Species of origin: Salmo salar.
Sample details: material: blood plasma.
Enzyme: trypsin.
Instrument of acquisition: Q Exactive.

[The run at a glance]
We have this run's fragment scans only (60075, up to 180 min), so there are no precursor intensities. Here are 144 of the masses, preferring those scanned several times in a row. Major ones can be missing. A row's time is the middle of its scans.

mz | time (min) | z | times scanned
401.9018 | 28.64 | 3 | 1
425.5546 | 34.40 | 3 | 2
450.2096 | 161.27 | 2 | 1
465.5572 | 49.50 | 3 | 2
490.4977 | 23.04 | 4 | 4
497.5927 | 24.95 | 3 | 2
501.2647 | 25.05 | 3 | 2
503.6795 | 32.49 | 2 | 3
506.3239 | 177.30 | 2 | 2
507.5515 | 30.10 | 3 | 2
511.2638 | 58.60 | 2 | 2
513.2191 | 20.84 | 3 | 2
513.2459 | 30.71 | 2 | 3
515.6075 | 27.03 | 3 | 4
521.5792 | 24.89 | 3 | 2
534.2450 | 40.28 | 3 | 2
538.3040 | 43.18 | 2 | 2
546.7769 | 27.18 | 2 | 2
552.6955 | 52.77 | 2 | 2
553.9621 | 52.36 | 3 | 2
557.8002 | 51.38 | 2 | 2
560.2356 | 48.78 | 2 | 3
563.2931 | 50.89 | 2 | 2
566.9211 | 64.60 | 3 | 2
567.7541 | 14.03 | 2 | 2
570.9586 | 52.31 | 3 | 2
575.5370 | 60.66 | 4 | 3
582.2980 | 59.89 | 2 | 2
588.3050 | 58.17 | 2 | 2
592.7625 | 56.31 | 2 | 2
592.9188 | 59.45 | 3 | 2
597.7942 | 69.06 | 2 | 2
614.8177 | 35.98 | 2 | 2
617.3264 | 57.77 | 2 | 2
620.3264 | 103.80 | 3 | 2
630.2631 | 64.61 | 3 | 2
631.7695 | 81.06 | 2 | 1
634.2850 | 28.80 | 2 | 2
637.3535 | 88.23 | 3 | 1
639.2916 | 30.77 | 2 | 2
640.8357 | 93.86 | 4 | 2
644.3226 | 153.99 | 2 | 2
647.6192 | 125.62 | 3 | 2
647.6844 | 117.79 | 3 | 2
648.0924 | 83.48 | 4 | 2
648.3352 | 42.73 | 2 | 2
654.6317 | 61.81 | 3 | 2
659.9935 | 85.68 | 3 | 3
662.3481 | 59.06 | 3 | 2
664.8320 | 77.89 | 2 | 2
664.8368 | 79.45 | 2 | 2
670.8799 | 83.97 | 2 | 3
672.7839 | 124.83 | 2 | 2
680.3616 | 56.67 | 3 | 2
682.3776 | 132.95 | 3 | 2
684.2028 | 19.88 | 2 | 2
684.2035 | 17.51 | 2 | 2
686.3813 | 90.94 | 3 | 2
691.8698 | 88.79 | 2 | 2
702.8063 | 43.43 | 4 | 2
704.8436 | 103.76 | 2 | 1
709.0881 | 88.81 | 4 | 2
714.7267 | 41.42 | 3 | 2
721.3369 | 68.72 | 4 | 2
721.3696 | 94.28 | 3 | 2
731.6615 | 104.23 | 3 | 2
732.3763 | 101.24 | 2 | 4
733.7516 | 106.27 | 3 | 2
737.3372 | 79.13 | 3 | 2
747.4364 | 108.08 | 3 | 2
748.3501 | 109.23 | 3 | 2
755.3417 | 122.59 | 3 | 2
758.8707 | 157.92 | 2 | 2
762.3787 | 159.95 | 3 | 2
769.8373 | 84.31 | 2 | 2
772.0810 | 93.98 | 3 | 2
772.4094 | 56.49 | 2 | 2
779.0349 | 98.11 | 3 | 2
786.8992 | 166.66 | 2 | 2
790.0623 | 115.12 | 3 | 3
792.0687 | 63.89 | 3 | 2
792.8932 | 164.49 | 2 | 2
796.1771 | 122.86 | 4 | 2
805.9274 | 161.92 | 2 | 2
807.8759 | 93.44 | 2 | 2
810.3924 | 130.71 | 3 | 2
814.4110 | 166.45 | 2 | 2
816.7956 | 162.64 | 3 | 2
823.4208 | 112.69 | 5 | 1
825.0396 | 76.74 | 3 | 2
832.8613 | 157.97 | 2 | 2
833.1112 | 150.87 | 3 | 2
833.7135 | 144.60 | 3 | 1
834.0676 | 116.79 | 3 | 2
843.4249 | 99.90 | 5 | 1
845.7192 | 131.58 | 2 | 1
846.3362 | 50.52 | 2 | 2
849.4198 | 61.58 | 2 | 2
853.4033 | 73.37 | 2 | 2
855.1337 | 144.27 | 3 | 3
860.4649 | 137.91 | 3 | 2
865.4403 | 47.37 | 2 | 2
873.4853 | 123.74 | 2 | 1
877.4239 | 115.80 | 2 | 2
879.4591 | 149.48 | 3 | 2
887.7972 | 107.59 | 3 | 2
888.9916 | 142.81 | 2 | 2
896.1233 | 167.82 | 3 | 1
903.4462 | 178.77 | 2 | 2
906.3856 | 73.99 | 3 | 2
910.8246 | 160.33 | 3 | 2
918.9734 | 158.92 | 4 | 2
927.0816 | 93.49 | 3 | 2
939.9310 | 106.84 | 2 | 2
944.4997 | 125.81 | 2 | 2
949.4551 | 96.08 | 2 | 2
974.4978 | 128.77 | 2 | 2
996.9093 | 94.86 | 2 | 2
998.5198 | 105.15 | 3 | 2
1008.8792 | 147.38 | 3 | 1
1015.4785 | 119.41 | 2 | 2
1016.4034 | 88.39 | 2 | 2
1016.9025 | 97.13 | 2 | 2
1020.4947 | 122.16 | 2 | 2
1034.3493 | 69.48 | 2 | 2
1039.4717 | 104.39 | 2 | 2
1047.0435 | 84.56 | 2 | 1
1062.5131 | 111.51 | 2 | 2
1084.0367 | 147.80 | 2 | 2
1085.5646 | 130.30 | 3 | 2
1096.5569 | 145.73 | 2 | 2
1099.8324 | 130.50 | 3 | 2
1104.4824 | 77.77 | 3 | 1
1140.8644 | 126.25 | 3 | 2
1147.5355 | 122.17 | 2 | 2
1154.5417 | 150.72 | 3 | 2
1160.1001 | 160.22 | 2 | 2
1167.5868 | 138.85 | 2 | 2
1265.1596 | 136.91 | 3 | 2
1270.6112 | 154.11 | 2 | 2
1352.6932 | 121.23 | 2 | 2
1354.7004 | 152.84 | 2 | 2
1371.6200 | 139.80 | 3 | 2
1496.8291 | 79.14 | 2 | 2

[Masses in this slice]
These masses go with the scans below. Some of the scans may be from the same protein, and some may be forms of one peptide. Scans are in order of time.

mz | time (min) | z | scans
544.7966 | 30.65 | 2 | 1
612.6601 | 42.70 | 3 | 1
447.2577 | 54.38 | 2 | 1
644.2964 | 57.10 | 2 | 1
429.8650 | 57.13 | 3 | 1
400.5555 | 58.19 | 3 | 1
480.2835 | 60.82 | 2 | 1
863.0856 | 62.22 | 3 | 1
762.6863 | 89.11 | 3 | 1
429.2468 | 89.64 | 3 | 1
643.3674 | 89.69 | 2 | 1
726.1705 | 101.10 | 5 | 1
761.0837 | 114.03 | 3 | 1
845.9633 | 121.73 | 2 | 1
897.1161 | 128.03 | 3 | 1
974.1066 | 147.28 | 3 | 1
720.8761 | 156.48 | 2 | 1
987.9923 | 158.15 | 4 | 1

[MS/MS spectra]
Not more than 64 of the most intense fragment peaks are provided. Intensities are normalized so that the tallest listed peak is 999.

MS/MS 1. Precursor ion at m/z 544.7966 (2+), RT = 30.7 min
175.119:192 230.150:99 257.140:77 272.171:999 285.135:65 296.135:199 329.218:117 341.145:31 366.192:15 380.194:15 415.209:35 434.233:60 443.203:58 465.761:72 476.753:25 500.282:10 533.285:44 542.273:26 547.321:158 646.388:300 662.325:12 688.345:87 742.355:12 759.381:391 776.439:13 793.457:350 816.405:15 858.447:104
Peak labels: 175.119 = y1 | 434.233 = y4 | 547.321 = y5 | 646.388 = y6 | 793.457 = y7 | 465.761 = y8²⁺ | 296.135 = b3 | 443.203 = b4 | 542.273 = b5 | 415.209 = a4
Sequences that fit:
#1 TGHFVLASTR [near certain, 99%]
Source protein: NAD(P)(+)--arginine ADP-ribosyltransferase (LOC106602776, A0A1S3RFN6)

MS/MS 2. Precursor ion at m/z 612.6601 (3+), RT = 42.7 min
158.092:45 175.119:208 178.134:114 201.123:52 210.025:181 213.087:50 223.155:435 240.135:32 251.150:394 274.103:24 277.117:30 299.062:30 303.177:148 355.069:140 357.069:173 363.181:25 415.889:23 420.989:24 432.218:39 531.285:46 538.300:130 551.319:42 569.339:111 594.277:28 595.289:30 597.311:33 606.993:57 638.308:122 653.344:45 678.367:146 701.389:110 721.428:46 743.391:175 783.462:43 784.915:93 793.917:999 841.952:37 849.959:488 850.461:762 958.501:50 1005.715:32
Peak labels: 175.119 = y1 | 303.177 = y3 | 432.218 = y4 | 531.285 = y5 | 701.389 = y7 | 958.501 = y9 | 678.367 = y12²⁺ | 849.959 = y15²⁺ | 251.150 = b2 | 653.344 = b11²⁺ | 158.092 = y1-NH3 | 784.915 = y14-NH3²⁺ | 793.917 = b14-H2O²⁺ | 223.155 = a2 | 606.993 = p-NH3³⁺ | 850.461 = y15²⁺+i
Sequences that fit:
#1 HLTEQLRQEGIVEAGR [near certain, 99%]
Source protein: GDH/6PGL endoplasmic bifunctional protein (LOC106582765, A0A1S3P282)

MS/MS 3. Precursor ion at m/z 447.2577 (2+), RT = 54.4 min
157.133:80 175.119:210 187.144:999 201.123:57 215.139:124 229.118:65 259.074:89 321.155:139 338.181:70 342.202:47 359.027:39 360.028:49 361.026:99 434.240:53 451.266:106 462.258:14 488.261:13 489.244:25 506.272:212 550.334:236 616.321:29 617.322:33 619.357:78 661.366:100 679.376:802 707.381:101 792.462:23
Peak labels: 175.119 = y1 | 550.334 = y4 | 679.376 = y5 | 792.462 = y6 | 215.139 = b2 | 661.366 = y5-H2O | 187.144 = a2
Sequences that fit:
#1 TLEYLVR [near certain, 98%]
Source protein: Rho GTPase-activating protein 33 isoform X1 (LOC106605587, A0ABM3EU60)

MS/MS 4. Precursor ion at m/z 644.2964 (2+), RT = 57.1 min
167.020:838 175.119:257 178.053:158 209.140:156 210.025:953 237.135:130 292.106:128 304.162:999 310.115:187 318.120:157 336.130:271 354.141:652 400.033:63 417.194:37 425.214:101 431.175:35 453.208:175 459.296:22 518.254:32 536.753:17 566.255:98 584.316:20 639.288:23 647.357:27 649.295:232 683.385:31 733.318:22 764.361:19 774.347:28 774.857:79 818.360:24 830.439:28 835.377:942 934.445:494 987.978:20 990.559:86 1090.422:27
Peak labels: 175.119 = y1 | 304.162 = y2 | 518.254 = y4 | 649.295 = y5 | 835.377 = y6 | 934.445 = y7 | 354.141 = b3 | 453.208 = b4 | 639.288 = b5 | 336.130 = b3-H2O | 425.214 = a4 | 209.140 = HV-CO internal | 237.135 = HV internal | 417.194 = VWM internal
Sequences that fit:
#1 DTHVWMVDER [very likely, 90%]
Source protein: GDH/6PGL endoplasmic bifunctional protein (LOC106582765, A0A1S3P282)

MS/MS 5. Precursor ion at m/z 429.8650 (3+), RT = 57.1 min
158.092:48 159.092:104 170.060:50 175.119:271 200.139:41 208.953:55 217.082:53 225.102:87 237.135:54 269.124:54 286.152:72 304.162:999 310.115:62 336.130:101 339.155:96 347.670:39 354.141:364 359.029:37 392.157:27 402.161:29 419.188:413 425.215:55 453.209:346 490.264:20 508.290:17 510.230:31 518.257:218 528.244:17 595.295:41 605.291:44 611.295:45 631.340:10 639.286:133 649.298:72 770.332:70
Same neutral mass as scan 4, in a different charge state and at about the same time. The peaks in common include that scan's b3, b4, b5, y1, y2, y4 and y5.
Peak labels: 175.119 = y1 | 304.162 = y2 | 419.188 = y3 | 518.257 = y4 | 649.298 = y5 | 217.082 = b2 | 354.141 = b3 | 453.209 = b4 | 639.286 = b5 | 770.332 = b6 | 158.092 = y1-NH3 | 286.152 = y2-H2O | 402.161 = y3-NH3 | 336.130 = b3-H2O | 425.215 = a4 | 611.295 = a5 | 237.135 = HV internal | 159.092 = imm. W
Sequences that fit:
#1 DTHVWMVDER [near certain, 99%]
Source protein: GDH/6PGL endoplasmic bifunctional protein (LOC106582765, A0A1S3P282)

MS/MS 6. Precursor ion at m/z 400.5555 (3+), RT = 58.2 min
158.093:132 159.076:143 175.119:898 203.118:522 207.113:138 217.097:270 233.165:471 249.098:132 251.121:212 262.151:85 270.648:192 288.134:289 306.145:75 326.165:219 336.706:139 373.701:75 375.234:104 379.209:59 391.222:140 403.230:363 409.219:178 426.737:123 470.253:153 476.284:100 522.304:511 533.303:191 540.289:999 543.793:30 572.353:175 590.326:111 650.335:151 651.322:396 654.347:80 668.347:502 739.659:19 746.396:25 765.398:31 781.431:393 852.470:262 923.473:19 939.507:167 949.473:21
Peak labels: 175.119 = y1 | 403.230 = y3 | 540.289 = y4 | 270.648 = y4²⁺ | 668.347 = y5 | 781.431 = y6 | 391.222 = y6²⁺ | 852.470 = y7 | 426.737 = y7²⁺ | 939.507 = y8 | 470.253 = y8²⁺ | 543.793 = y9²⁺ | 158.093 = y1-NH3 | 650.335 = y5-H2O | 651.322 = y5-NH3 | 326.165 = y5-NH3²⁺ | 233.165 = a2 | 159.076 = SA internal | 288.134 = FSA-H2O internal | 306.145 = FSA internal | 379.209 = LQH internal
Sequences that fit:
#1 IFSALQHLDR [near certain, 99%]
Source protein: GDH/6PGL endoplasmic bifunctional protein (LOC106582765, A0A1S3P282)

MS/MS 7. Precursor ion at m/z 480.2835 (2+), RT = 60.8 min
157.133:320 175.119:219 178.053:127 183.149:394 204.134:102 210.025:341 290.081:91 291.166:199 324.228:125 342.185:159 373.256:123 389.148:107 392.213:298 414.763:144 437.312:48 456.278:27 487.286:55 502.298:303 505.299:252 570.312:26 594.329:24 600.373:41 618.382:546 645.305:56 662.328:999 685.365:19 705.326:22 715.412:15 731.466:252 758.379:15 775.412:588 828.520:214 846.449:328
Peak labels: 204.134 = y2 | 291.166 = y3 | 392.213 = y4 | 505.299 = y5 | 618.382 = y6 | 731.466 = y7 | 828.520 = y8 | 414.763 = y8²⁺ | 342.185 = b3 | 487.286 = y5-H2O | 600.373 = y6-H2O | 324.228 = PII internal | 437.312 = PIIL internal
Sequences that fit:
#1 MPIILTSGK [near certain, 99%]
Source protein: GDH/6PGL endoplasmic bifunctional protein (LOC106582765, A0A1S3P282)
Likely co-fragmented peptide: LAIC[Carbamidomethyl]EVVR [z=2] - 175.119 = y1 | 373.256 = y3 | 502.298 = y4 | 662.328 = y5 | 775.412 = y6 | 846.449 = y7

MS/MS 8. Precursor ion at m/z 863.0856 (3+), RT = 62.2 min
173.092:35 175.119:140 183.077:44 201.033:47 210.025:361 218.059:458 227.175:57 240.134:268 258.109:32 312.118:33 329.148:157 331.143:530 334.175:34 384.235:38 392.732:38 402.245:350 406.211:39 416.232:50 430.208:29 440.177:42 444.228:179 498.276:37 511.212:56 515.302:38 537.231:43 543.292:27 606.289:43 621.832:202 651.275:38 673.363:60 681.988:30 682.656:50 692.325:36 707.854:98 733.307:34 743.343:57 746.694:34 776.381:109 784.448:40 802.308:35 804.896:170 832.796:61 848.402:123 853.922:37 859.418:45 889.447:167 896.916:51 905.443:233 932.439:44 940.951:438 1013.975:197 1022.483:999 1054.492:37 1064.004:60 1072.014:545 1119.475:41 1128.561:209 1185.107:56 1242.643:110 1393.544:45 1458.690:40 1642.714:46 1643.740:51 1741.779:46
Peak labels: 175.119 = y1 | 402.245 = y3 | 673.363 = y6 | 859.418 = y8 | 1242.643 = y11 | 621.832 = y11²⁺ | 707.854 = y13²⁺ | 776.381 = y14²⁺ | 804.896 = y15²⁺ | 848.402 = y16²⁺ | 905.443 = y17²⁺ | 940.951 = y18²⁺ | 1022.483 = y19²⁺ | 1072.014 = y20²⁺ | 1128.561 = y21²⁺ | 1185.107 = y22²⁺ | 218.059 = b2 | 331.143 = b3 | 444.228 = b4 | 543.292 = b5 | 384.235 = y3-H2O | 896.916 = y17-NH3²⁺ | 932.439 = y18-NH3²⁺ | 1013.975 = y19-NH3²⁺ | 606.289 = b12-H2O²⁺ | 416.232 = a4 | 515.302 = a5 | 227.175 = LL internal | 334.175 = VYA internal
Sequences that fit:
#1 GC[Carbamidomethyl]LLVYANSGHGDNLRGEVGDQVR at M+1 [near certain, 99%]
Source protein: NAD(P)(+)--arginine ADP-ribosyltransferase (LOC106602776, A0A1S3RFN6)

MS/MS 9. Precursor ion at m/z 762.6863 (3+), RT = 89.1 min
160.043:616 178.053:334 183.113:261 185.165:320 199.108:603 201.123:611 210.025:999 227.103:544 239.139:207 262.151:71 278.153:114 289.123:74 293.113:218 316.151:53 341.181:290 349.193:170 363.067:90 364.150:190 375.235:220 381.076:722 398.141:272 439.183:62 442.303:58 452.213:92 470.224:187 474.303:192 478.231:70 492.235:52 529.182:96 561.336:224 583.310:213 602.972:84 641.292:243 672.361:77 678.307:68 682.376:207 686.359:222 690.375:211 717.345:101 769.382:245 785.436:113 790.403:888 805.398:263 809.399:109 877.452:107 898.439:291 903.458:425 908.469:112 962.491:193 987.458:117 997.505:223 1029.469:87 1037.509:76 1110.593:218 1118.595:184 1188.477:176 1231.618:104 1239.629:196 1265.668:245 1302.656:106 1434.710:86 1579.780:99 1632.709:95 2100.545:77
Peak labels: 262.151 = y2 | 908.469 = y9 | 1037.509 = y10 | 1632.709 = b15 | 717.345 = y14-NH3²⁺ | 1579.780 = y15-H2O | 790.403 = y15-H2O²⁺
Sequences that fit:
#1 HEGEYAFEAVNEAGKTTTSSR at M+2 [long shot, 30%]
#2 HEGEYAFEAVN[Deamidated]EAGKTTTSSR at M+1 [long shot, 15%]
A deamidated peptide is hard to tell from a heavier isotope of the unmodified one.
Source protein: Titin isoform X1 (ttn.2, A0A1S3PNJ9), if the peptide is right

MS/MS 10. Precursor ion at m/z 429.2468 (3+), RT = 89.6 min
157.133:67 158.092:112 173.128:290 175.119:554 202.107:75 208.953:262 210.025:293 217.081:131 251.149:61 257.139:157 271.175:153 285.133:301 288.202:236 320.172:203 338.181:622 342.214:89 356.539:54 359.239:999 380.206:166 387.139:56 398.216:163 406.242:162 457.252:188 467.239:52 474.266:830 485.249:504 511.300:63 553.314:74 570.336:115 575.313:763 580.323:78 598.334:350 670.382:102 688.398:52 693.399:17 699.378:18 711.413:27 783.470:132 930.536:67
Peak labels: 175.119 = y1 | 288.202 = y2 | 359.239 = y3 | 474.266 = y4 | 575.313 = y5 | 688.398 = y6 | 338.181 = b3 | 485.249 = b4 | 598.334 = b5 | 711.413 = b6 | 158.092 = y1-NH3 | 271.175 = y2-NH3 | 342.214 = y3-NH3 | 670.382 = y6-H2O | 783.470 = y7-H2O | 930.536 = y8-H2O | 320.172 = b3-H2O | 467.239 = b4-H2O | 580.323 = b5-H2O | 173.128 = a2 | 457.252 = a4 | 570.336 = a5 | 217.081 = TD internal | 251.149 = LH internal | 257.139 = HF-CO internal | 285.133 = HF internal | 398.216 = LHF internal | 511.300 = LHFL internal
Sequences that fit:
#1 SLHFLLTDALR [near certain, 99%]
Source protein: NAD(P)(+)--arginine ADP-ribosyltransferase (LOC106602776, A0A1S3RFN6)

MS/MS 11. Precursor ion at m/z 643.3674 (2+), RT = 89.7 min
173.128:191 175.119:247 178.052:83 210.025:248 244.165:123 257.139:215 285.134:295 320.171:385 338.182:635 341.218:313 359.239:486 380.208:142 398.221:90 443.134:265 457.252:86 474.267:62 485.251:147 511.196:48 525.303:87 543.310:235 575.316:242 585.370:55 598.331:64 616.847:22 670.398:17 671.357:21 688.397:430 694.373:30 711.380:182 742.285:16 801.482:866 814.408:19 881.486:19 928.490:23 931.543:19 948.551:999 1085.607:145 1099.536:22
The same neutral mass as scan 10, in a different charge state and at about the same time. The peaks in common include that scan's b3, b4, b5, y1, y3, y4, y5 and y6.
Peak labels: 175.119 = y1 | 359.239 = y3 | 474.267 = y4 | 575.316 = y5 | 688.397 = y6 | 801.482 = y7 | 948.551 = y8 | 1085.607 = y9 | 543.310 = y9²⁺ | 338.182 = b3 | 485.251 = b4 | 598.331 = b5 | 320.171 = b3-H2O | 173.128 = a2 | 457.252 = a4 | 257.139 = HF-CO internal | 285.134 = HF internal | 398.221 = LHF internal
Sequences that fit:
#1 SLHFLLTDALR [near certain, 99%]
Source protein: NAD(P)(+)--arginine ADP-ribosyltransferase (LOC106602776, A0A1S3RFN6)

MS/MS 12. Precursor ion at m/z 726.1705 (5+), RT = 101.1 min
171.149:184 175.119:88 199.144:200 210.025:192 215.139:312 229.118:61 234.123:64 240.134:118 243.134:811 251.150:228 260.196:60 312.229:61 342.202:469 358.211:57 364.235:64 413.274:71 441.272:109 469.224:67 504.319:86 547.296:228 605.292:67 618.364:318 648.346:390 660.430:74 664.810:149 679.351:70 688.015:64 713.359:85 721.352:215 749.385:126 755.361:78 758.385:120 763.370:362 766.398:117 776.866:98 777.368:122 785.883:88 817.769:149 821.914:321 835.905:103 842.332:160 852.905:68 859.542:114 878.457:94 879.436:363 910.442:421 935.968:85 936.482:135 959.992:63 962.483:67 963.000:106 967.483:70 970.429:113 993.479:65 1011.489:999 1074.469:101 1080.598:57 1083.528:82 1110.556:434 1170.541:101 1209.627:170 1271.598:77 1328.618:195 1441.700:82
Peak labels: 175.119 = y1 | 469.224 = y3 | 842.332 = y6 | 970.429 = y7 | 1083.528 = y8 | 1170.541 = y9 | 1271.598 = y10 | 1328.618 = y11 | 664.810 = y11²⁺ | 1441.700 = y12 | 721.352 = y12²⁺ | 835.905 = y14²⁺ | 879.436 = y15²⁺ | 935.968 = y16²⁺ | 199.144 = b2 | 312.229 = b3 | 441.272 = b4 | 821.914 = b15²⁺ | 878.457 = b16²⁺ | 776.866 = y13-NH3²⁺ | 713.359 = b13-H2O²⁺ | 171.149 = a2 | 413.274 = a4 | 342.202 = VLE internal | 777.368 = y13-NH3²⁺+i
Sequences that fit:
#1 VVLEKPFGHDFSSAQLLSTQLGTSLKDEEMYR at M+1 [near certain, 99%]
Source protein: GDH/6PGL endoplasmic bifunctional protein (LOC106582765, A0A1S3P282)

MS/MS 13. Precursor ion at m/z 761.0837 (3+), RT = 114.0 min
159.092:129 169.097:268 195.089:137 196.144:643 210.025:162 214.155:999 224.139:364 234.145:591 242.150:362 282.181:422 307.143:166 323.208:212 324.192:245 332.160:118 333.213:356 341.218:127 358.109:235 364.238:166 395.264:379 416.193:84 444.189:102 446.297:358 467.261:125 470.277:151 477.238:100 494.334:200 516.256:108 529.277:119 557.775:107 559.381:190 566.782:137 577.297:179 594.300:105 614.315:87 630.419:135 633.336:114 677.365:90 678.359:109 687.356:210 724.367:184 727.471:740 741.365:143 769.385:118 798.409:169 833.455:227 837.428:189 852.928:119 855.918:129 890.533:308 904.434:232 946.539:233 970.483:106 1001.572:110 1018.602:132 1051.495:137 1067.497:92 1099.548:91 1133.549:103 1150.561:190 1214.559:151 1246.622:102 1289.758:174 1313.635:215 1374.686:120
Peak labels: 234.145 = y2 | 333.213 = y3 | 446.297 = y4 | 559.381 = y5 | 630.419 = y6 | 727.471 = y7 | 364.238 = y7²⁺ | 890.533 = y8 | 1018.602 = y9 | 242.150 = b2 | 341.218 = b3 | 1150.561 = b10 | 1001.572 = y9-NH3 | 224.139 = b2-H2O | 323.208 = b3-H2O | 324.192 = b3-NH3 | 470.277 = b4-H2O | 633.336 = b5-H2O | 837.428 = b7-H2O | 516.256 = b9-H2O²⁺ | 1133.549 = b10-NH3 | 566.782 = b10-H2O²⁺ | 1246.622 = b11-NH3 | 1374.686 = b12-NH3 | 687.356 = b12-H2O²⁺ | 852.928 = b15-H2O²⁺ | 214.155 = a2 | 169.097 = PA internal | 195.089 = GH internal | 282.181 = PAI internal | 332.160 = YPA internal | 395.264 = PAIL internal | 494.334 = PAILV internal
Sequences that fit:
#1 QIVFYFGHGTLQYPAILVSK [near certain, 99%]
Source protein: GDH/6PGL endoplasmic bifunctional protein (LOC106582765, A0A1S3P282)

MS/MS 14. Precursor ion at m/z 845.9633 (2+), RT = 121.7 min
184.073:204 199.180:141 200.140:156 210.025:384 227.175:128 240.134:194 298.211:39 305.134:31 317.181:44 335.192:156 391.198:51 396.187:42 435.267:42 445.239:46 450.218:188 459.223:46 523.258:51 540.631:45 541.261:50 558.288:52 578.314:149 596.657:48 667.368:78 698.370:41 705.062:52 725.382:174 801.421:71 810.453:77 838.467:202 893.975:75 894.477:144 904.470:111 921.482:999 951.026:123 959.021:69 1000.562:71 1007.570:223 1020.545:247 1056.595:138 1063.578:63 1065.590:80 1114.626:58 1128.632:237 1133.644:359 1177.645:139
Peak labels: 435.267 = y3 | 921.482 = y7 | 1020.545 = y8 | 1133.644 = y9 | 459.223 = b5 | 558.288 = b6 | 904.470 = y7-NH3 | 541.261 = b6-NH3
Sequences that fit:
#1 SSGLNVLVPPYELFR [very likely, 90%]
Source protein: NAD(P)(+)--arginine ADP-ribosyltransferase (LOC106602776, A0A1S3RFN6)

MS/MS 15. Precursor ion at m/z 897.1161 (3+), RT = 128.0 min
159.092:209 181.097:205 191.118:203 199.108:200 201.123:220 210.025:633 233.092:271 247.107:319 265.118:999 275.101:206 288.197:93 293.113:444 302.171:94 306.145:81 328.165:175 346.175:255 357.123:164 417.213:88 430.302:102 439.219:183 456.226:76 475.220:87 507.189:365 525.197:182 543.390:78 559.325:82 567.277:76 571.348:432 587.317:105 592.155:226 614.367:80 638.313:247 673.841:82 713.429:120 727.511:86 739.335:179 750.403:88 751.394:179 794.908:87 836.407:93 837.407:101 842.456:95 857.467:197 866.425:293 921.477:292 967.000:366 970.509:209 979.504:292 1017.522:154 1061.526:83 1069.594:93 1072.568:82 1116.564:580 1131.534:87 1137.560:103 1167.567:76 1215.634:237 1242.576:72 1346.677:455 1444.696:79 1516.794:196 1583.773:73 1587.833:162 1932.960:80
Peak labels: 439.219 = y3 | 567.277 = y4 | 638.313 = y5 | 751.394 = y6 | 866.425 = y7 | 979.504 = y8 | 1116.564 = y9 | 1215.634 = y10 | 1346.677 = y11 | 673.841 = y11²⁺ | 1516.794 = y13 | 1587.833 = y14 | 967.000 = y17²⁺ | 1017.522 = y18²⁺ | 293.113 = b2 | 275.101 = b2-H2O | 525.197 = b4-H2O | 739.335 = b6-H2O | 265.118 = a2 | 181.097 = TP-H2O internal | 199.108 = TP internal | 201.123 = SL internal | 302.171 = SLT internal | 328.165 = PTF-H2O internal | 346.175 = PTF internal | 417.213 = PTFA internal | 587.317 = PTFAGI internal
Sequences that fit:
#1 EYYSLTPTFAGIMVHIDIAQYEK [near certain, 99%]
Source protein: GDH/6PGL endoplasmic bifunctional protein (LOC106582765, A0A1S3P282)

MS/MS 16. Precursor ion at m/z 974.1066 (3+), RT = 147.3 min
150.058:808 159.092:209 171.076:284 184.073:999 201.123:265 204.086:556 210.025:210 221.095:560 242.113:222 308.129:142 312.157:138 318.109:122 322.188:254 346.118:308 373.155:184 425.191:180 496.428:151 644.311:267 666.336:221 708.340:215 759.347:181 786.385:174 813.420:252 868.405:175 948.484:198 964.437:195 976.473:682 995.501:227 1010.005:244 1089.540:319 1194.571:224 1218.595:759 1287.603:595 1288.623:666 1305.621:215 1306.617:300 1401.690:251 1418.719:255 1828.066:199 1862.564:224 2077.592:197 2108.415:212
Peak labels: 150.058 = y1 | 221.095 = y2 | 308.129 = y3 | 666.336 = b6 | 813.420 = b7 | 976.473 = b8 | 1089.540 = b9 | 1218.595 = b10 | 1305.621 = b11 | 1418.719 = b12 | 1287.603 = b11-H2O | 644.311 = b11-H2O²⁺ | 1010.005 = b18-NH3²⁺ | 201.123 = SI internal | 346.118 = NC[Carbamidomethyl]A internal | 425.191 = TWH internal | 159.092 = imm. W | 1306.617 = b11+i
Sequences that fit:
#1 GALTWHFYLESIGTMTNLNC[Carbamidomethyl]AMTSAM [very likely, 90%]
Source protein: NAD(P)(+)--arginine ADP-ribosyltransferase (LOC106602776, A0A1S3RFN6)

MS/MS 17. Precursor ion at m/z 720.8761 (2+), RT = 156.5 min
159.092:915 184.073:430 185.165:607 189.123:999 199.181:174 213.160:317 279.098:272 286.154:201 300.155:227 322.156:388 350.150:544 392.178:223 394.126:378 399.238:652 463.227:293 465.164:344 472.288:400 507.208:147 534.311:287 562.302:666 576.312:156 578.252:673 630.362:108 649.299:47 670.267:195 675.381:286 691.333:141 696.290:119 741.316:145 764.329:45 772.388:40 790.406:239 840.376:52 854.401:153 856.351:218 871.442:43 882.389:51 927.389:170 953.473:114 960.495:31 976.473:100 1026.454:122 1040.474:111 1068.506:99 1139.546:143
Peak labels: 189.123 = y2 | 213.160 = b2 | 399.238 = b3 | 562.302 = b4 | 675.381 = b5 | 790.406 = b6 | 953.473 = b7 | 1068.506 = b8 | 1139.546 = b9 | 772.388 = b6-H2O | 185.165 = a2 | 534.311 = a4 | 279.098 = DY internal | 286.154 = VW internal | 300.155 = DAL internal | 322.156 = WY-CO internal | 350.150 = WY internal | 394.126 = DYD internal | 465.164 = DYDA internal | 507.208 = IDYD internal | 159.092 = imm. W
Sequences that fit:
#1 LVWYIDYDALLG [near certain, 99%]
Source protein: GDH/6PGL endoplasmic bifunctional protein (LOC106582765, A0A1S3P282)

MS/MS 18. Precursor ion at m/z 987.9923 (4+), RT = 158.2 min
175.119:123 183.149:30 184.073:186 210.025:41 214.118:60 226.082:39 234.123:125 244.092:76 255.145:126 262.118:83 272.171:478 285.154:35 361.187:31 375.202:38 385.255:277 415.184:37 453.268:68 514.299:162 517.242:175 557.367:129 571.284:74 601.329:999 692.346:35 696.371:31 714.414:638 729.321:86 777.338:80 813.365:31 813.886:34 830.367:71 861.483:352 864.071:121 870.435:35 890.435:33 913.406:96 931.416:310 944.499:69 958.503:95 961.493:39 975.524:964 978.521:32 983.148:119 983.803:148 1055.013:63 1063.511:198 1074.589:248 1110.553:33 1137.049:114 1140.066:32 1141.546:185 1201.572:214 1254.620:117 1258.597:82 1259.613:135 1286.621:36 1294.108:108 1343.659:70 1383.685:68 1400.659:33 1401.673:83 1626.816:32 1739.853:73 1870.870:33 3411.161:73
Peak labels: none made
Sequences that fit: no confident match

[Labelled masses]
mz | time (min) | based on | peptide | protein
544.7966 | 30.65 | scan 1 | TGHFVLASTR | NAD(P)(+)--arginine ADP-ribosyltransferase (A0A1S3RFN6)
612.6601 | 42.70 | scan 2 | HLTEQLRQEGIVEAGR | GDH/6PGL endoplasmic bifunctional protein (A0A1S3P282)
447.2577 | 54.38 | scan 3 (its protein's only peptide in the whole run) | TLEYLVR | Rho GTPase-activating protein 33 isoform X1 (A0ABM3EU60) (rests on one peptide)
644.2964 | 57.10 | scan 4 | DTHVWMVDER | GDH/6PGL endoplasmic bifunctional protein (A0A1S3P282)
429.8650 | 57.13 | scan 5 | DTHVWMVDER | GDH/6PGL endoplasmic bifunctional protein (A0A1S3P282)
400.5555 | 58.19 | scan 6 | IFSALQHLDR | GDH/6PGL endoplasmic bifunctional protein (A0A1S3P282)
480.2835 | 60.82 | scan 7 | MPIILTSGK | GDH/6PGL endoplasmic bifunctional protein (A0A1S3P282)
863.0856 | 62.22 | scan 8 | GC[Carbamidomethyl]LLVYANSGHGDNLRGEVGDQVR at M+1 | NAD(P)(+)--arginine ADP-ribosyltransferase (A0A1S3RFN6)
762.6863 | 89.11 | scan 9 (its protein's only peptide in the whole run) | HEGEYAFEAVNEAGKTTTSSR at M+2 (only a guess) | ttn.2, if the peptide is right (rests on one peptide)
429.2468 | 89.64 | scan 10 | SLHFLLTDALR | NAD(P)(+)--arginine ADP-ribosyltransferase (A0A1S3RFN6)
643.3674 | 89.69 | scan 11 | SLHFLLTDALR | NAD(P)(+)--arginine ADP-ribosyltransferase (A0A1S3RFN6)
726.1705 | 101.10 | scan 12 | VVLEKPFGHDFSSAQLLSTQLGTSLKDEEMYR at M+1 | GDH/6PGL endoplasmic bifunctional protein (A0A1S3P282)
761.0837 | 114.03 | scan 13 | QIVFYFGHGTLQYPAILVSK | GDH/6PGL endoplasmic bifunctional protein (A0A1S3P282)
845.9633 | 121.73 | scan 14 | SSGLNVLVPPYELFR | NAD(P)(+)--arginine ADP-ribosyltransferase (A0A1S3RFN6)
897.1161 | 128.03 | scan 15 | EYYSLTPTFAGIMVHIDIAQYEK | GDH/6PGL endoplasmic bifunctional protein (A0A1S3P282)
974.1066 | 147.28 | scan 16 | GALTWHFYLESIGTMTNLNC[Carbamidomethyl]AMTSAM | NAD(P)(+)--arginine ADP-ribosyltransferase (A0A1S3RFN6)
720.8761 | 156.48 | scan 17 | LVWYIDYDALLG | GDH/6PGL endoplasmic bifunctional protein (A0A1S3P282)
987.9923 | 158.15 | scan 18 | no label | -

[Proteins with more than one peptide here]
- Scans 1, 8, 10, 11, 14 and 16: 5 peptides of NAD(P)(+)--arginine ADP-ribosyltransferase (LOC106602776, A0A1S3RFN6). These scans cover residues 132-142, 158-191, 220-234 and 247-272 of its 272 residues.
- Scans 2, 4, 5, 6, 7, 12, 13, 15 and 17: 8 peptides of GDH/6PGL endoplasmic bifunctional protein (LOC106582765, A0A1S3P282). These scans cover residues 131-146, 178-209, 304-313, 337-368, 400-419, 617-626 and 784-795 of its 795 residues.